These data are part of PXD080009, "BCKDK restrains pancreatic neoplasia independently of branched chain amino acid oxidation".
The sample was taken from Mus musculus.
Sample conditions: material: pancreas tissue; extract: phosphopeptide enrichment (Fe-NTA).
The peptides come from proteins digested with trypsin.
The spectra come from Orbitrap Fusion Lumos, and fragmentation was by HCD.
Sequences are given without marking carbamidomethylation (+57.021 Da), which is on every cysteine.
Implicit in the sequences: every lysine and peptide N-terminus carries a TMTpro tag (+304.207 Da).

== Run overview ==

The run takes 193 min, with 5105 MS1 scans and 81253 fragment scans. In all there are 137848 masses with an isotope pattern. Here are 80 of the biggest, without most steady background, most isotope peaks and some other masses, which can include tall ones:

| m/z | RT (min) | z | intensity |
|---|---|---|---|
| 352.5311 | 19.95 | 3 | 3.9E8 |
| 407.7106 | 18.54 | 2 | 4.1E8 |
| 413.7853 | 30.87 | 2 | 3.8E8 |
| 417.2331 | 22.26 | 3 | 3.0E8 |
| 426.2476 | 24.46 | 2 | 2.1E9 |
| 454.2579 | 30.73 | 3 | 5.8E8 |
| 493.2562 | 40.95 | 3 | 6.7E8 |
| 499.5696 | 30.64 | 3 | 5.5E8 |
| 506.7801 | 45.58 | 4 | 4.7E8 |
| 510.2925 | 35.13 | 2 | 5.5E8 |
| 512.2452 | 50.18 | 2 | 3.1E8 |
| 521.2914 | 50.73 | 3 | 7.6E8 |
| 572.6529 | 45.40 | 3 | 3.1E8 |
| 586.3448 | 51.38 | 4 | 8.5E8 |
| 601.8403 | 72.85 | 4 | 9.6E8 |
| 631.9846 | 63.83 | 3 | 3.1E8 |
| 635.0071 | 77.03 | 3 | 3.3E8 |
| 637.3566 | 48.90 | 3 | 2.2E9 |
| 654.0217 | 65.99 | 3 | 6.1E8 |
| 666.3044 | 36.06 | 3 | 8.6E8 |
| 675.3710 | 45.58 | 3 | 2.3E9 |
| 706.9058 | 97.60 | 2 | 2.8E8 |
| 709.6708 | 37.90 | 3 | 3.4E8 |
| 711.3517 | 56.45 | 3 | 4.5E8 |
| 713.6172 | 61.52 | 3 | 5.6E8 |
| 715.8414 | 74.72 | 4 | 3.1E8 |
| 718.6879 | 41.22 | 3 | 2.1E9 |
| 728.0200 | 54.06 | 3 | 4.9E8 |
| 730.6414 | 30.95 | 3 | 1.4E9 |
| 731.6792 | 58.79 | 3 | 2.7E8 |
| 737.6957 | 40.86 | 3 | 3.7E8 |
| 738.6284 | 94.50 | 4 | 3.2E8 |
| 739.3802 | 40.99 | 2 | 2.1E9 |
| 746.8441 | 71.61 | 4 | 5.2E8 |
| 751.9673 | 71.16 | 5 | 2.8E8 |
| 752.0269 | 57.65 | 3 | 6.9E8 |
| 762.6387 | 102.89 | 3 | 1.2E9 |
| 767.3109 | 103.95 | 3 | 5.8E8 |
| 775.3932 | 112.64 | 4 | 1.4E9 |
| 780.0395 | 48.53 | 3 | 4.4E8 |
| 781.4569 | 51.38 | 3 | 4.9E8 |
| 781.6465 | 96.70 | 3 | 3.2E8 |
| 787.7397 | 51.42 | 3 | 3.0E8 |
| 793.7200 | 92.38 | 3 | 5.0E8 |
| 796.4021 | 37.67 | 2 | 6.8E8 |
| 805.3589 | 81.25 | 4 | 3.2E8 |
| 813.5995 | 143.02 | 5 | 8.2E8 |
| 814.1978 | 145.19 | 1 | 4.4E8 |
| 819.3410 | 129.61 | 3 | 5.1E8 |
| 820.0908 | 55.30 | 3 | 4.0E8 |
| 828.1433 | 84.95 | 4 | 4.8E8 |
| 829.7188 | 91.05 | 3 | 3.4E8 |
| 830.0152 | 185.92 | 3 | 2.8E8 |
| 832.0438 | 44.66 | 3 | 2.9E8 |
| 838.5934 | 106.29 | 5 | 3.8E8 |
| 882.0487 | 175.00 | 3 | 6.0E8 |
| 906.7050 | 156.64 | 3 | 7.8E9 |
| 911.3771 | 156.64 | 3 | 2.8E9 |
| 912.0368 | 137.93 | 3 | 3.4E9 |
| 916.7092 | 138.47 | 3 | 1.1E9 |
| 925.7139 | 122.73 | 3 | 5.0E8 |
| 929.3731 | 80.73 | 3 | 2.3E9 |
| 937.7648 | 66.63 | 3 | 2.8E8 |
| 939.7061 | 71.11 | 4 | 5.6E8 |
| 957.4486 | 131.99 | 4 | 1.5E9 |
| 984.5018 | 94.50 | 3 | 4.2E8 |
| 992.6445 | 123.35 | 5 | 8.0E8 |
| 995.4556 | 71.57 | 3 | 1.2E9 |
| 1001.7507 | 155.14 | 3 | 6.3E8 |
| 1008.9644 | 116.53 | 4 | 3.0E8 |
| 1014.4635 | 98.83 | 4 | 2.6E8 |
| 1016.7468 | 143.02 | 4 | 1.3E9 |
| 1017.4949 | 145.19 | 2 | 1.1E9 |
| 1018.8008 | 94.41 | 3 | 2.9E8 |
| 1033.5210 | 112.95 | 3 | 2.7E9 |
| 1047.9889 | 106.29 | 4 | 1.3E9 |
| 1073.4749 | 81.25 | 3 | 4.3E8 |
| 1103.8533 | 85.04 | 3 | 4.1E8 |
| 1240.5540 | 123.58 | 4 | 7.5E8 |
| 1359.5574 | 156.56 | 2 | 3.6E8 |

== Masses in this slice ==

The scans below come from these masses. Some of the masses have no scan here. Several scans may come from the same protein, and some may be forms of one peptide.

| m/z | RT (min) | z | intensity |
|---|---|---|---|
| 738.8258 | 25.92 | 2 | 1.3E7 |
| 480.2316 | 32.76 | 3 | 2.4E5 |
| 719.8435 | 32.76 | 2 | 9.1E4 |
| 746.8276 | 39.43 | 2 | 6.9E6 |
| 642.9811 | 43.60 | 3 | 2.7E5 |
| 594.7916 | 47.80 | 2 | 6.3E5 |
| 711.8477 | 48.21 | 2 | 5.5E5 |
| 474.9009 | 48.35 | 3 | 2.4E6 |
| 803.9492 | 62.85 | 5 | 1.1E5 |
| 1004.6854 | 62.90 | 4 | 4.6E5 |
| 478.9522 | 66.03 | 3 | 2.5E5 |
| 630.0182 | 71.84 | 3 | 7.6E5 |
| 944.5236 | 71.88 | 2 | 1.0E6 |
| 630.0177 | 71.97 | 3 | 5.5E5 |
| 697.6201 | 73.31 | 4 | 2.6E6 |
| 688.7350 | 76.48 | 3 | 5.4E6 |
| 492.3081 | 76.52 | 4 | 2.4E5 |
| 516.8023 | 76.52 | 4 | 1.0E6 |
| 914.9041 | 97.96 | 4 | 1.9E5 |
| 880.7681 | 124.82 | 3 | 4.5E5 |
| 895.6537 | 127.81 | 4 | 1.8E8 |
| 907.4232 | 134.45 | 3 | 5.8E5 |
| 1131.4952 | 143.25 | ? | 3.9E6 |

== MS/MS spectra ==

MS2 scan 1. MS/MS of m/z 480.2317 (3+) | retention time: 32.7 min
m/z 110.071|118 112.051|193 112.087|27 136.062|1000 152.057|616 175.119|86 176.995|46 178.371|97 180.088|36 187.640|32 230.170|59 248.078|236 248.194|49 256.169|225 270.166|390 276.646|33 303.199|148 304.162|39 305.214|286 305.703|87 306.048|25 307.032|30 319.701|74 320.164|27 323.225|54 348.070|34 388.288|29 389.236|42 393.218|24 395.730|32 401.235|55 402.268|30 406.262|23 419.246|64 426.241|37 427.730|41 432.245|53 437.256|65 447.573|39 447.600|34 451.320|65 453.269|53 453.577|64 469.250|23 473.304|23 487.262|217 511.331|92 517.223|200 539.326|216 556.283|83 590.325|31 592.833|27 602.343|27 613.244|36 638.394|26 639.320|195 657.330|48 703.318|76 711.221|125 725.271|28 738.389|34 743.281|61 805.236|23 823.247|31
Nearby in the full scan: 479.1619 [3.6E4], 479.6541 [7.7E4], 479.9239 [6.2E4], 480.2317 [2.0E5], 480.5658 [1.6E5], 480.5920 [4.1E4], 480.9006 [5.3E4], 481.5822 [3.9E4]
Peptide: PHVM[Oxidation]S[Phospho]PTNR
Assignment confidence: 0.99
From: Arginine-glutamic acid dipeptide repeats protein (Rere, Q80TZ9)
Peak annotations:
imm(H): 110.071
imm(R-NH3): 112.087
y1+: 175.119
b2++: 270.166
tag ion: 305.214
b3++: 319.701
b4++: 393.218
b1+: 402.268
b5-H3PO4++: 427.730
prec-H3PO4+++: 447.573
y4-H2O+: 469.250
y4+: 487.262
a2+: 511.331
b2+: 539.326
y5-H3PO4+: 556.283
b3+: 638.394
y6-H3PO4+: 703.318

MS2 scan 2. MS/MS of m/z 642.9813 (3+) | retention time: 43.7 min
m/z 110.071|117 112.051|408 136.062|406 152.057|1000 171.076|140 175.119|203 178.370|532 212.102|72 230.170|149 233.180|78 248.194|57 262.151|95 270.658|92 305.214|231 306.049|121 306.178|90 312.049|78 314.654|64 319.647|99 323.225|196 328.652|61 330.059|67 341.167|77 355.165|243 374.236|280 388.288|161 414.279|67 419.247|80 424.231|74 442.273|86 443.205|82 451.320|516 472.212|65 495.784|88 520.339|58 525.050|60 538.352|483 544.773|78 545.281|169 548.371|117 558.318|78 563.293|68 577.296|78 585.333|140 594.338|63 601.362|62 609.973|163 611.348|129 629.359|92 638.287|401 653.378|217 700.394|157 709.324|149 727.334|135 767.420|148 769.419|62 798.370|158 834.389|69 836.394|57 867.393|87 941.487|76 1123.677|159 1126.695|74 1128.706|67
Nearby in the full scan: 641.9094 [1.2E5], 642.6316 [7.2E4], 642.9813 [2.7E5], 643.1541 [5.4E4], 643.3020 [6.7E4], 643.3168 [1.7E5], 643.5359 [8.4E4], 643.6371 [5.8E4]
Peptide: S[Phospho]PSAASTSSNDSK
Assignment confidence: 0.99
From: Arginine-glutamic acid dipeptide repeats protein (Rere, Q80TZ9)
Peak annotations:
tag ion: 305.214
y1+: 451.320
b1+: 472.212
y2-H2O+: 520.339
y2+: 538.352
b3-H3PO4+: 558.318
b4-H3PO4+: 629.359
b3-H2O+: 638.287
y3+: 653.378
b5-H3PO4+: 700.394
b4-H2O+: 709.324
b4+: 727.334
y4+: 767.420
b5+: 798.370
b6-H2O+: 867.393
y6+: 941.487

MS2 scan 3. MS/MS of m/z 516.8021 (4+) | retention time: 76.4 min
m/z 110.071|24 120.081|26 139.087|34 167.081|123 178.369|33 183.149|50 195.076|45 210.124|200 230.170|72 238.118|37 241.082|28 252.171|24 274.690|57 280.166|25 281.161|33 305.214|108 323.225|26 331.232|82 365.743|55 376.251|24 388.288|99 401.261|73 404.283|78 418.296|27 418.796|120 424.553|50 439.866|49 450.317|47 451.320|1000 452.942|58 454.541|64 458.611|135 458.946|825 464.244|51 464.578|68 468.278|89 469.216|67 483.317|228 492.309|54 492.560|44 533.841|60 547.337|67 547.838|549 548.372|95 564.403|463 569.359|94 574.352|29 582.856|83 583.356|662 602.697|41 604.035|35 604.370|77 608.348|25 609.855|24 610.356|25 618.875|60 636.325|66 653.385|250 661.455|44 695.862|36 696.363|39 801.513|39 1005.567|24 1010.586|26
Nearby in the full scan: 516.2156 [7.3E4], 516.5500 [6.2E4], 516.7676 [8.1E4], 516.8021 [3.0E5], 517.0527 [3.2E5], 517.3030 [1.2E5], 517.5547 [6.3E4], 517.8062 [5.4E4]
Peptide: VKEEAAS[Phospho]PLK
Assignment confidence: 0.99
From: Arginine-glutamic acid dipeptide repeats protein (Rere, Q80TZ9)
Peak annotations:
tag ion: 305.214
y3++: 331.232
y4-H3PO4++: 365.743
y5-H3PO4++: 401.261
b1+: 404.283
b2++: 418.796
y1+: 451.320
b3++: 483.317
prec-H3PO4++++: 492.309
prec-H3PO4++++ M+1: 492.560
b4++: 547.838
y2+: 564.403
b5-H2O++: 574.352
b5++: 583.356
b6++: 618.875
b7-H3PO4++: 653.385
y3+: 661.455
y5-H3PO4+: 801.513

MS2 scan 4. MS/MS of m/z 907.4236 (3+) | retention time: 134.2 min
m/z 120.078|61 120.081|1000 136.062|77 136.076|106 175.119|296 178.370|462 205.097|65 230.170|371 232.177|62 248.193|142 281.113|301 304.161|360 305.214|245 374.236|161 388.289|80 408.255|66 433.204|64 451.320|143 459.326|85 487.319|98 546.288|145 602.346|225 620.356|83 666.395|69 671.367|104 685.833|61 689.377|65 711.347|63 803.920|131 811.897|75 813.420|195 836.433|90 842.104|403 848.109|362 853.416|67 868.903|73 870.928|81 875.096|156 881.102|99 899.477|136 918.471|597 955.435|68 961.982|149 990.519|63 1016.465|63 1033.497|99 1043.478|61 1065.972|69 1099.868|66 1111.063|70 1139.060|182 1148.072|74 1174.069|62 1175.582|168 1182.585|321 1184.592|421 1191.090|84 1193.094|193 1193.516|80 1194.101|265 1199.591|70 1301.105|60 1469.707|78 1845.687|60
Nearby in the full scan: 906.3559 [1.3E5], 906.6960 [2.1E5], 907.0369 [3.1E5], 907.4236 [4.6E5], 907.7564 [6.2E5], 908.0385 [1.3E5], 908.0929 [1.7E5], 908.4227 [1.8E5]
Peptide: S[Phospho]LDS[Phospho]LDKCDMQILEER
Assignment confidence: 0.99
From: Protein furry homolog (Fry, E9Q8I9)
Peak annotations:
y1+: 175.119
y2+: 304.161
tag ion: 305.214
y3+: 433.204
b2-H3PO4+: 487.319
y4+: 546.288
b3-H3PO4+: 602.346
y10++: 813.420
y11++: 870.928
y7+: 918.471
y13-H3PO4++: 961.982
y8-NH3+: 1016.465
y8+: 1033.497

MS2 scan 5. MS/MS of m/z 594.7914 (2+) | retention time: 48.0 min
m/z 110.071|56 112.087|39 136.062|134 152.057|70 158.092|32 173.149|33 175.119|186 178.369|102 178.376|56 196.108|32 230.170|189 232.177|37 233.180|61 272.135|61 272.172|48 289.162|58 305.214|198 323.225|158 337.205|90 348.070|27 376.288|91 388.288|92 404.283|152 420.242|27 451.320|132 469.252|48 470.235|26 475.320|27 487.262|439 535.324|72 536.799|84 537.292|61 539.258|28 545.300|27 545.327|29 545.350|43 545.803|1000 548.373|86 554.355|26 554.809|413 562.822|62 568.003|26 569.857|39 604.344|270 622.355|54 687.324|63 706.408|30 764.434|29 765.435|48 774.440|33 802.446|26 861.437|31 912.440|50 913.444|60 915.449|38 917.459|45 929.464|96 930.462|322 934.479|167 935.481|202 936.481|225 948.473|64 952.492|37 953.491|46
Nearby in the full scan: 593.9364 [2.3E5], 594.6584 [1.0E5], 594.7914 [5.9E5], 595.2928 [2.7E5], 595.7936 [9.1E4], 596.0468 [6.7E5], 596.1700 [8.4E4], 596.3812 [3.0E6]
Peptide: VMS[Phospho]PTNR
Assignment confidence: 0.99
From: Arginine-glutamic acid dipeptide repeats protein (Rere, Q80TZ9)
Peak annotations:
imm(R-NH3): 112.087
y1-NH3+: 158.092
y1+: 175.119
y2-NH3+: 272.135
y2+: 289.162
tag ion: 305.214
a1+: 376.288
b1+: 404.283
y4-H2O+: 469.252
y4-NH3+: 470.235
y4+: 487.262
b2+: 535.324
prec-H3PO4++: 545.803
b3-H3PO4+: 604.344
y6-H3PO4+: 687.324
b5-H3PO4+: 802.446

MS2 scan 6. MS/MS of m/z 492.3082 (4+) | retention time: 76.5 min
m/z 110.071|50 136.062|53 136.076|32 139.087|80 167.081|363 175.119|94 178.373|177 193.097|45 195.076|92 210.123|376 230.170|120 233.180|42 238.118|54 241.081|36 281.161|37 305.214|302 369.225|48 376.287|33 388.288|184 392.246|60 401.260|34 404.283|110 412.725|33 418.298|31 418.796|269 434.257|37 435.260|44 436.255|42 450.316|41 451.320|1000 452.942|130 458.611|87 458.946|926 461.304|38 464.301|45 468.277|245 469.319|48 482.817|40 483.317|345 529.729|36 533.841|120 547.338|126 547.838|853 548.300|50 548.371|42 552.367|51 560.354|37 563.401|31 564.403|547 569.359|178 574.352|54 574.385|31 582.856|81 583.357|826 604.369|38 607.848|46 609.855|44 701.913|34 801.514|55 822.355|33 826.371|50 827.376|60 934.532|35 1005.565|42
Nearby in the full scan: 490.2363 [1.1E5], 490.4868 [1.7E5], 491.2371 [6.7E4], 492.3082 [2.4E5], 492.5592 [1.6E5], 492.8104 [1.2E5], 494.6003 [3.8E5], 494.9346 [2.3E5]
Compared with scan 3, the neutral mass is about 97.98 Da lighter. Shared peaks include that scan's b1+, b2++, b3++, b4++, b5++, y1+ and y2+.
Peptide: VKEEAAS[Dehydrated]PLK
Assignment confidence: 0.85
From: Arginine-glutamic acid dipeptide repeats protein (Rere, Q80TZ9)
Peak annotations:
S[Dehydrated]P-CO internal: 139.087
S[Dehydrated]P internal: 167.081
AS[Dehydrated]P internal: 238.118
tag ion: 305.214
a1+: 376.287
y5++: 401.260
b1+: 404.283
b2++: 418.796
y1+: 451.320
b3++: 483.317
b4++: 547.838
y2+: 564.403
b5-H2O++: 574.352
b5++: 583.357
b8++: 701.913
y5+: 801.514

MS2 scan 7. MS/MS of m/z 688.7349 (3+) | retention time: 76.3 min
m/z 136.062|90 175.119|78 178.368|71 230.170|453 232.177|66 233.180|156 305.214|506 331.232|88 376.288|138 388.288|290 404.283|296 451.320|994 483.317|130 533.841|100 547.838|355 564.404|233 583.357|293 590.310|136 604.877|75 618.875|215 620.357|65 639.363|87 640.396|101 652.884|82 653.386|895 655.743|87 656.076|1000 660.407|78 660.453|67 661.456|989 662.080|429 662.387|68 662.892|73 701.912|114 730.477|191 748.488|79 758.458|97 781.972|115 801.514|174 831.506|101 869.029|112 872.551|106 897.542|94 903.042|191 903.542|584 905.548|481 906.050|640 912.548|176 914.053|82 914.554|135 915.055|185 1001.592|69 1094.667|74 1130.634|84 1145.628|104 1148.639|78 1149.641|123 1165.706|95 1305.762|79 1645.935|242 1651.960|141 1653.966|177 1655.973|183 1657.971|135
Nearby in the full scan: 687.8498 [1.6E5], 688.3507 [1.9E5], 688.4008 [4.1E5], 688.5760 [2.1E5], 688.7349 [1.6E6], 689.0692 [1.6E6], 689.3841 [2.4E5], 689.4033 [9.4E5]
Same neutral mass as scan 3, at another charge and at about the same time. Shared peaks include scan 3's b3++, b4++, b5++, b6++, y1+, y2+, y3+ and y3++.
Peptide: VKEEAAS[Phospho]PLK
Assignment confidence: 0.99
From: Arginine-glutamic acid dipeptide repeats protein (Rere, Q80TZ9)
Peak annotations:
tag ion: 305.214
y3++: 331.232
a1+: 376.288
b1+: 404.283
y1+: 451.320
b3++: 483.317
b4++: 547.838
y2+: 564.404
b5++: 583.357
b6++: 618.875
b7-H3PO4++: 653.386
prec-H3PO4+++: 656.076
y3+: 661.456
b8-H3PO4++: 701.912
y4-H3PO4+: 730.477
b9-H3PO4++: 758.458
y9-H3PO4++: 781.972
y5-H3PO4+: 801.514
y6-H3PO4+: 872.551
y7-H3PO4+: 1001.592
b4+: 1094.667
y8-H3PO4+: 1130.634
b5+: 1165.706
b7-H3PO4+: 1305.762

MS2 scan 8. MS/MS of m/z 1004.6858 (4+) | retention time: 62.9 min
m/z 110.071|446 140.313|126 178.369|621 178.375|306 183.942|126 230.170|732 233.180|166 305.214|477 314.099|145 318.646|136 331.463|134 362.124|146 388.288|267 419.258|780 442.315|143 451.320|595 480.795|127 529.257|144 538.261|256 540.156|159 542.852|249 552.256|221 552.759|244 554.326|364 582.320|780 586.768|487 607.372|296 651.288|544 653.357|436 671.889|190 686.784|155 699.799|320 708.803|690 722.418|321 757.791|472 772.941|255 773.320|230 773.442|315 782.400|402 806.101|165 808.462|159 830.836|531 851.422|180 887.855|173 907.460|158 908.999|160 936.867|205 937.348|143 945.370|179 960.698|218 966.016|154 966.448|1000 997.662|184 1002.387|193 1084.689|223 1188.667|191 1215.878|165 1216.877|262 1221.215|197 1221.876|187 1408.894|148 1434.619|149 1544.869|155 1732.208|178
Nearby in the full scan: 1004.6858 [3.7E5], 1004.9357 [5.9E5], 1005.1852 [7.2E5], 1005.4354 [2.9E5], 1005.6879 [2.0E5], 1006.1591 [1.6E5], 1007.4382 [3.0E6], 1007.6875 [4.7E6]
Peptide: NYAES[Phospho]DHS[Phospho]EDEDNDNNSATTEESNKK
Assignment confidence: 0.99
From: Arginine-glutamic acid dipeptide repeats protein (Rere, Q80TZ9)
Peak annotations:
imm(H): 110.071
tag ion: 305.214
b1+: 419.258
y2++: 442.315
y1+: 451.320
y4++: 542.852
b7-H3PO4++: 552.256
b7-H3PO4++ M+1: 552.759
a2+: 554.326
b2+: 582.320
y5++: 607.372
b3+: 653.357
y6++: 671.889
y7++: 722.418
b10-H3PO4++: 757.791
y8++: 772.941
y8++ M+1: 773.442
b4+: 782.400
y9++: 808.462
b5-H3PO4+: 851.422
y11++: 908.999
y12++: 966.016
b6-H3PO4+: 966.448
y3+: 997.662
y4+: 1084.689
y8+: 1544.869

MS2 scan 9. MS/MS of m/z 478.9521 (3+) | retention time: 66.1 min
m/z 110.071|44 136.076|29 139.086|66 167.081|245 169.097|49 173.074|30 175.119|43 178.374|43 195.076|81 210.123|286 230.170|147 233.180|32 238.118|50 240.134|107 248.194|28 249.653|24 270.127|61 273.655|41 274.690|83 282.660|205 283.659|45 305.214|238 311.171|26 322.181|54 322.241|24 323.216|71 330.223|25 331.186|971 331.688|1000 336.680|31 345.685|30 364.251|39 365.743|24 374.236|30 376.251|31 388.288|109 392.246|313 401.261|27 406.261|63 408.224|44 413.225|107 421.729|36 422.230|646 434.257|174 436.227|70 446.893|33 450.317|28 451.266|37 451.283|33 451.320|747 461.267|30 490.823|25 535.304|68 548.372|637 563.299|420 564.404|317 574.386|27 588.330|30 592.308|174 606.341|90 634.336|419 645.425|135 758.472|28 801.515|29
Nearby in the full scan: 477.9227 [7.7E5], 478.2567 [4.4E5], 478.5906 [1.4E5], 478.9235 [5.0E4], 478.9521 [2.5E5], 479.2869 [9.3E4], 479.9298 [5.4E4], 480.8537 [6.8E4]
Relative to scan 6, the neutral mass is about 531.37 Da lighter. The peaks in common include that scan's y1+, y2+, y5+ and y5++.
Peptide: EEAAS[Dehydrated]PLK
Assignment confidence: 0.85
From: Arginine-glutamic acid dipeptide repeats protein (Rere, Q80TZ9)
Peak annotations:
AS[Dehydrated]P internal: 238.118
tag ion: 305.214
y4++: 365.743
y5++: 401.261
a1+: 406.261
b1+: 434.257
y1+: 451.320
a2+: 535.304
b2+: 563.299
y2+: 564.404
a3+: 606.341
b3+: 634.336
y5+: 801.515

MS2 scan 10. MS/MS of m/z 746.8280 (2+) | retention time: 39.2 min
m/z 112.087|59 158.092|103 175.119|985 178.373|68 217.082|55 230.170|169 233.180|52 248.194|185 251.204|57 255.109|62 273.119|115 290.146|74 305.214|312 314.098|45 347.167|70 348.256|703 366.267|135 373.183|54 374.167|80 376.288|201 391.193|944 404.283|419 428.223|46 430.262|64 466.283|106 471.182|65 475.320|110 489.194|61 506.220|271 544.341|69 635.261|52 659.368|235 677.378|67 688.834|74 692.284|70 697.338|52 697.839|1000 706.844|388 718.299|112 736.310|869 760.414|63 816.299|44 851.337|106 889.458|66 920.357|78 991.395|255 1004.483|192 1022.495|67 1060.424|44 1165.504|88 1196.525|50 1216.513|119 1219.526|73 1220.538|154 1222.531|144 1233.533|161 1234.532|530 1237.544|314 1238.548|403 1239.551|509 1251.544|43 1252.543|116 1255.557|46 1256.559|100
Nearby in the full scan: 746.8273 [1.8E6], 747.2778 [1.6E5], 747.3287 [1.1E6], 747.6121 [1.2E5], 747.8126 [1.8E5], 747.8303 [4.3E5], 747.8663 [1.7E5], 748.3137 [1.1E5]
Peptide: VAS[Phospho]DTEDTDR
Assignment confidence: 0.98
From: Arginine-glutamic acid dipeptide repeats protein (Rere, Q80TZ9)
Peak annotations:
imm(R-NH3): 112.087
y1-NH3+: 158.092
y1+: 175.119
DT internal: 217.082
y2-NH3+: 273.119
y2+: 290.146
tag ion: 305.214
y3-H2O+: 373.183
y3-NH3+: 374.167
a1+: 376.288
y3+: 391.193
b1+: 404.283
b2+: 475.320
y4-NH3+: 489.194
y4+: 506.220
b3-H3PO4+: 544.341
y5+: 635.261
b4-H3PO4+: 659.368
prec-H3PO4++: 697.839
y6-H2O+: 718.299
y6+: 736.310
b5-H3PO4+: 760.414
y7+: 851.337
b6-H3PO4+: 889.458
y8-H3PO4+: 920.357
y9-H3PO4+: 991.395
b7-H3PO4+: 1004.483

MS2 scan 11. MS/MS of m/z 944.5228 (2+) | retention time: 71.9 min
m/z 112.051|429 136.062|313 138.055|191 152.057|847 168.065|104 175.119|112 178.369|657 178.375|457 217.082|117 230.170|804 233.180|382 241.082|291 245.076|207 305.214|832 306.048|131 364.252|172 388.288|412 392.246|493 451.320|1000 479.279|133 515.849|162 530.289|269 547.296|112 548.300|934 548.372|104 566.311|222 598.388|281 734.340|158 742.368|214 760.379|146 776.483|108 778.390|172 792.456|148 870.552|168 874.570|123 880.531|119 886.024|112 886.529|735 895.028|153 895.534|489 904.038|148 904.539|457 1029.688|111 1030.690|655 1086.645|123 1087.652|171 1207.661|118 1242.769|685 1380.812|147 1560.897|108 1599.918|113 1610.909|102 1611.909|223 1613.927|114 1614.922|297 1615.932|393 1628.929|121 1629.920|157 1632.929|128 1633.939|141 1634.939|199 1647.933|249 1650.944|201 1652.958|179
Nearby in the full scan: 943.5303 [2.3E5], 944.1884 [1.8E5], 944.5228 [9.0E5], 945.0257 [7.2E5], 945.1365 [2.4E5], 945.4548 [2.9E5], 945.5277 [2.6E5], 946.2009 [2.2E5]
Peptide: SSS[Phospho]PDKFK
Assignment confidence: 0.90
Peak annotations:
tag ion: 305.214
a1+: 364.252
b1+: 392.246
y1+: 451.320
b2+: 479.279
b3-H3PO4+: 548.300
y2+: 598.388
b5-H3PO4+: 760.379
PDKF internal: 792.456
prec-H3PO4++: 895.534
y3+: 1030.690
y5+: 1242.769

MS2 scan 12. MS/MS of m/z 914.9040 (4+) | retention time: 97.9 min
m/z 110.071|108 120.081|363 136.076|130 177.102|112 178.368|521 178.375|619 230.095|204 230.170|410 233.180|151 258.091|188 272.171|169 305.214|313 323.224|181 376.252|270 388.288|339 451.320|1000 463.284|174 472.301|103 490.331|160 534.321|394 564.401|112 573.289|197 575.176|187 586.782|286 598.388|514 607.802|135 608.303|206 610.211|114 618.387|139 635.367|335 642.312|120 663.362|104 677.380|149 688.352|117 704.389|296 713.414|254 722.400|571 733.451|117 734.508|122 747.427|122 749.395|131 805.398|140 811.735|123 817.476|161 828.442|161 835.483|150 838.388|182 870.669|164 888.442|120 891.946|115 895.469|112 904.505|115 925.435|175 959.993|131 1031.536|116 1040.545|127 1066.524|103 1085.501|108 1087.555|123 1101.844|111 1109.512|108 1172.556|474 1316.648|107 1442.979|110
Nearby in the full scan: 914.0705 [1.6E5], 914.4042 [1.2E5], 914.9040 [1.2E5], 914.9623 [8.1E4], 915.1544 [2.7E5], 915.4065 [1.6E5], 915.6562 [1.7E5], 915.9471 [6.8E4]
Peptide: ASATSLS[Phospho]GS[Phospho]DS[Phospho]ETEGKQPCSDDFK
Assignment confidence: 0.50
Other candidates: ASATSLSGS[Phospho]DS[Phospho]ET[Phospho]EGKQPCSDDFK - 0.15; ASATSLS[Phospho]GS[Phospho]DSET[Phospho]EGKQPCSDDFK - 0.15; ASATSLS[Phospho]GSDS[Phospho]ET[Phospho]EGKQPCSDDFK - 0.15
Too few site-determining ions to place the modification firmly.
From: Cap-specific mRNA (nucleoside-2'-O-)-methyltransferase 1 (Cmtr1, Q9DBC3)
Peak annotations (top candidate):
imm(F): 120.081
PC-CO internal: 230.095
PC internal: 258.091
tag ion: 305.214
b1+: 376.252
y1+: 451.320
b2+: 463.284
GK internal: 490.331
b3+: 534.321
PCSDD internal: 575.176
y7++: 586.782
y2+: 598.388
GKQ internal: 618.387
b4+: 635.367
b5-H2O+: 704.389
y3+: 713.414
b5+: 722.400
EGKQ internal: 747.427
b6-H2O+: 817.476
y4+: 828.442
b6+: 835.483
y10++: 895.469
b7-H3PO4+: 904.505
y11++: 959.993
y13-NH3++: 1066.524
y7+: 1172.556

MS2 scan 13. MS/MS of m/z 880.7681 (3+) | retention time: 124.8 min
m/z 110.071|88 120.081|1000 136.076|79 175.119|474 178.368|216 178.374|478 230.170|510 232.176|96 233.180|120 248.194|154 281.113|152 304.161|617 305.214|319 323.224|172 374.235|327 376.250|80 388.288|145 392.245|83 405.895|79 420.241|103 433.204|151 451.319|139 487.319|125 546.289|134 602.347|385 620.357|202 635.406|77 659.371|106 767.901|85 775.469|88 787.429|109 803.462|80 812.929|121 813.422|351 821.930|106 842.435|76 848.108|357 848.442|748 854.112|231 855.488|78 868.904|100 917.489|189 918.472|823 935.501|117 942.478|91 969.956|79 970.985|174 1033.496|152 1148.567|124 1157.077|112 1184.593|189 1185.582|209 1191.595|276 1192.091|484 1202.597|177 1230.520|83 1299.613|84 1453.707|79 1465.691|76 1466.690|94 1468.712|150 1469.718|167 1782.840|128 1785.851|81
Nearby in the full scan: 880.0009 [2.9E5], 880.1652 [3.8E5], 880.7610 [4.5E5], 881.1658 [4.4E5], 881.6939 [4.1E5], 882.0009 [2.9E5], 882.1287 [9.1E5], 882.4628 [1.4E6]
Relative to scan 4, the neutral mass is about 79.97 Da lighter. Shared peaks include that scan's y1+, y2+, y3+, y4+, y7+, y8+ and y10++.
Peptide: S[Phospho]LDSLDKCDMQILEER
Assignment confidence: 0.75
Other candidates: SLDS[Phospho]LDKCDMQILEER - 0.25
Too few site-determining ions to place the modification firmly.
From: Protein furry homolog (Fry, E9Q8I9)
Peak annotations (top candidate):
y1+: 175.119
y2+: 304.161
tag ion: 305.214
y3+: 433.204
b2-H3PO4+: 487.319
y4+: 546.289
b3-H3PO4+: 602.347
y5+: 659.371
y6+: 787.429
b9-H3PO4++: 812.929
y10++: 813.422
prec-H3PO4+++: 848.108
prec-H3PO4+++ M+1: 848.442
b6-H3PO4+: 917.489
y7+: 918.472
b11-H3PO4++: 942.478
y13++: 970.985
y8+: 1033.496
b15-H3PO4++: 1184.593

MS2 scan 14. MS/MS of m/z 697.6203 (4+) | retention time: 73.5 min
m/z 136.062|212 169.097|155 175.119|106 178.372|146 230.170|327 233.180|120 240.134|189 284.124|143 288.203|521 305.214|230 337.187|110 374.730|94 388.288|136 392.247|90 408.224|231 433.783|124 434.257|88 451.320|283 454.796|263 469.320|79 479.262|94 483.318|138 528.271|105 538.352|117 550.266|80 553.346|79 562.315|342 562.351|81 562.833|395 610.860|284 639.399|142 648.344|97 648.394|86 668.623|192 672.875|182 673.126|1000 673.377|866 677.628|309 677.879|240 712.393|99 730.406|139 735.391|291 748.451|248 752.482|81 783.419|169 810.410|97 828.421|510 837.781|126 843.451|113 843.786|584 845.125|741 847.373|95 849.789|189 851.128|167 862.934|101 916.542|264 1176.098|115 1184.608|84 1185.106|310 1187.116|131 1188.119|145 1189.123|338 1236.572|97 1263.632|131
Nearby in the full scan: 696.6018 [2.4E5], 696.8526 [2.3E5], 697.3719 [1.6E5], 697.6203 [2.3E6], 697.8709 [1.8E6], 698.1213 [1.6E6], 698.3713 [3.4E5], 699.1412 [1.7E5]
Peptide: EKVAS[Phospho]DTEDTDRITSK
Assignment confidence: 0.98
From: Arginine-glutamic acid dipeptide repeats protein (Rere, Q80TZ9)
Peak annotations:
tag ion: 305.214
b2++: 433.783
b1+: 434.257
y1+: 451.320
y5++: 454.796
b3++: 483.318
y2+: 538.352
b5-H3PO4++: 553.346
y7++: 562.833
b6-H3PO4++: 610.860
y3+: 639.399
prec-H3PO4++++: 673.126
prec-H3PO4++++ M+1: 673.377
y10++: 735.391
y4+: 752.482
b9-H3PO4++: 783.419
y13-H3PO4++: 862.934

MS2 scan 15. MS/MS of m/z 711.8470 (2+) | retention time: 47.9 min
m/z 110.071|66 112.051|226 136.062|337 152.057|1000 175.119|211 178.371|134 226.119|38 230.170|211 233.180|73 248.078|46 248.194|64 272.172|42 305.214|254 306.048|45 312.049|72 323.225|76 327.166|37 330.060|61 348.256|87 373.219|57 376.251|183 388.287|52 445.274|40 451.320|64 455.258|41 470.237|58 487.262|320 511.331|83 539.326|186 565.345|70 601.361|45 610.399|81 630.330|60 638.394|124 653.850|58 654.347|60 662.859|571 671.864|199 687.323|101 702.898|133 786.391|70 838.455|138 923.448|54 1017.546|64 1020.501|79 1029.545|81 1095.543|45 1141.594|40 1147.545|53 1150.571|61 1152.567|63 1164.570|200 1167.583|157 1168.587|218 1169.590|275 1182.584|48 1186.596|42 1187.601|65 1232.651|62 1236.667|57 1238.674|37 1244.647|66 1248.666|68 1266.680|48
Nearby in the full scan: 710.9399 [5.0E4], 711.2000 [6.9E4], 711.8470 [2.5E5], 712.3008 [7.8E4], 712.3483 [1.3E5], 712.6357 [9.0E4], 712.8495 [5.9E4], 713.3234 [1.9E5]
Compared with scan 1, the neutral mass is about 15.99 Da lighter. The peaks in common include that scan's b2+, b3+, y1+ and y4+.
Peptide: PHVMS[Phospho]PTNR
Assignment confidence: 0.99
From: Arginine-glutamic acid dipeptide repeats protein (Rere, Q80TZ9)
Peak annotations:
imm(H): 110.071
y1+: 175.119
tag ion: 305.214
y4-NH3+: 470.237
y4+: 487.262
a2+: 511.331
b2+: 539.326
a3+: 610.399
b3+: 638.394
prec-H3PO4++: 662.859
y6-H3PO4+: 687.323
y7-H3PO4+: 786.391
b5-H3PO4+: 838.455
y8-H3PO4+: 923.448

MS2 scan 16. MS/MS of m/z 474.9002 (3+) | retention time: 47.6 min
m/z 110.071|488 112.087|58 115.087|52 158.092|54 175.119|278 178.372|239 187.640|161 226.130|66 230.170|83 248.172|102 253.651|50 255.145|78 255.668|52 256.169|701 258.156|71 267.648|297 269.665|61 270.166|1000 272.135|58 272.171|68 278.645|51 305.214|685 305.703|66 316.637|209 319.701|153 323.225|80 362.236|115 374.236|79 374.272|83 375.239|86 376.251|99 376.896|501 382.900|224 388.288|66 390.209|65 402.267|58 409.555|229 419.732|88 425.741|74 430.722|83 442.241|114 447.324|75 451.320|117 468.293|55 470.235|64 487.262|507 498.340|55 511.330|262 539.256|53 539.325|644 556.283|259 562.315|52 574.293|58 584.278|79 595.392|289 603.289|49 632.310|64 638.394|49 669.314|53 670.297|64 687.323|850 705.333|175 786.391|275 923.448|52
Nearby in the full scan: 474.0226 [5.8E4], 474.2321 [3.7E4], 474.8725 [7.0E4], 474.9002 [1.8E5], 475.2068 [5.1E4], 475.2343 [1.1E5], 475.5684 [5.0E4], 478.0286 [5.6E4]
Same neutral mass as scan 15, in a different charge state and at about the same time. Recurring here: scan 15's b2+, b3+, y1+ and y4+.
Peptide: PHVMS[Phospho]PTNR
Assignment confidence: 0.99
From: Arginine-glutamic acid dipeptide repeats protein (Rere, Q80TZ9)
Peak annotations:
imm(H): 110.071
imm(R-NH3): 112.087
y1-NH3+: 158.092
y1+: 175.119
b2++: 270.166
y2-NH3+: 272.135
y5-H3PO4++: 278.645
tag ion: 305.214
b3++: 319.701
a1+: 374.272
y3+: 390.209
b1+: 402.267
b5-H3PO4++: 419.732
prec-H3PO4+++: 442.241
y4-NH3+: 470.235
y4+: 487.262
a2+: 511.330
b2+: 539.325
y5-H3PO4+: 556.283
b3+: 638.394
y6-H3PO4+: 687.323
y7-H3PO4+: 786.391
y8-H3PO4+: 923.448

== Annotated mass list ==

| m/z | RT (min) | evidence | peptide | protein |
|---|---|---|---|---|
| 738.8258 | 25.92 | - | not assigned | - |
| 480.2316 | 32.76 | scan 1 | PHVM[Oxidation]S[Phospho]PTNR | Rere |
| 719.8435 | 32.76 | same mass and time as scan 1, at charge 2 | PHVM[Oxidation]S[Phospho]PTNR | Rere |
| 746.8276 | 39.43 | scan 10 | VAS[Phospho]DTEDTDR | Rere |
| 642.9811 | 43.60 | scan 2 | S[Phospho]PSAASTSSNDSK | Rere |
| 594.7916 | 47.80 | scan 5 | VMS[Phospho]PTNR | Rere |
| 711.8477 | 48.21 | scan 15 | PHVMS[Phospho]PTNR | Rere |
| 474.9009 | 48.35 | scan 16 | PHVMS[Phospho]PTNR | Rere |
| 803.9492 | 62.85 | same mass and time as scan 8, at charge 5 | NYAES[Phospho]DHS[Phospho]EDEDNDNNSATTEESNKK | Rere |
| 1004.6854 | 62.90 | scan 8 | NYAES[Phospho]DHS[Phospho]EDEDNDNNSATTEESNKK | Rere |
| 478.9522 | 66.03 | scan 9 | EEAAS[Dehydrated]PLK | Rere |
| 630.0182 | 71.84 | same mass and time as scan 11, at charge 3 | SSS[Phospho]PDKFK | - |
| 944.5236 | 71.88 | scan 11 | SSS[Phospho]PDKFK | - |
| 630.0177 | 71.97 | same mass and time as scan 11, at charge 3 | SSS[Phospho]PDKFK | - |
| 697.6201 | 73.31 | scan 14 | EKVAS[Phospho]DTEDTDRITSK | Rere |
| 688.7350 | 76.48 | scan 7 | VKEEAAS[Phospho]PLK | Rere |
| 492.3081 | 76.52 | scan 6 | VKEEAAS[Dehydrated]PLK | Rere |
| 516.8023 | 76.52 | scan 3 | VKEEAAS[Phospho]PLK | Rere |
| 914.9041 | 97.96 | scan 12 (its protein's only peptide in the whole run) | ASATSLS[Phospho]GS[Phospho]DS[Phospho]ETEGKQPCSDDFK (site uncertain) | Cmtr1 (rests on one peptide) |
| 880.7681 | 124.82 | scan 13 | S[Phospho]LDSLDKCDMQILEER (site uncertain) | Fry |
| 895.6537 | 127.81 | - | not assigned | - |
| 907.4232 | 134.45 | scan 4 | S[Phospho]LDS[Phospho]LDKCDMQILEER | Fry |
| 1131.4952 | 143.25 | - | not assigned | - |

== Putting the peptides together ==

- Scans 1, 2, 3, 5, 6, 7, 8, 9, 10, 14, 15 and 16: 8 peptides of Arginine-glutamic acid dipeptide repeats protein (Rere, Q80TZ9). These scans cover residues 49-74, 613-625, 636-645, 652-667 and 1254-1262 of its 1558 residues.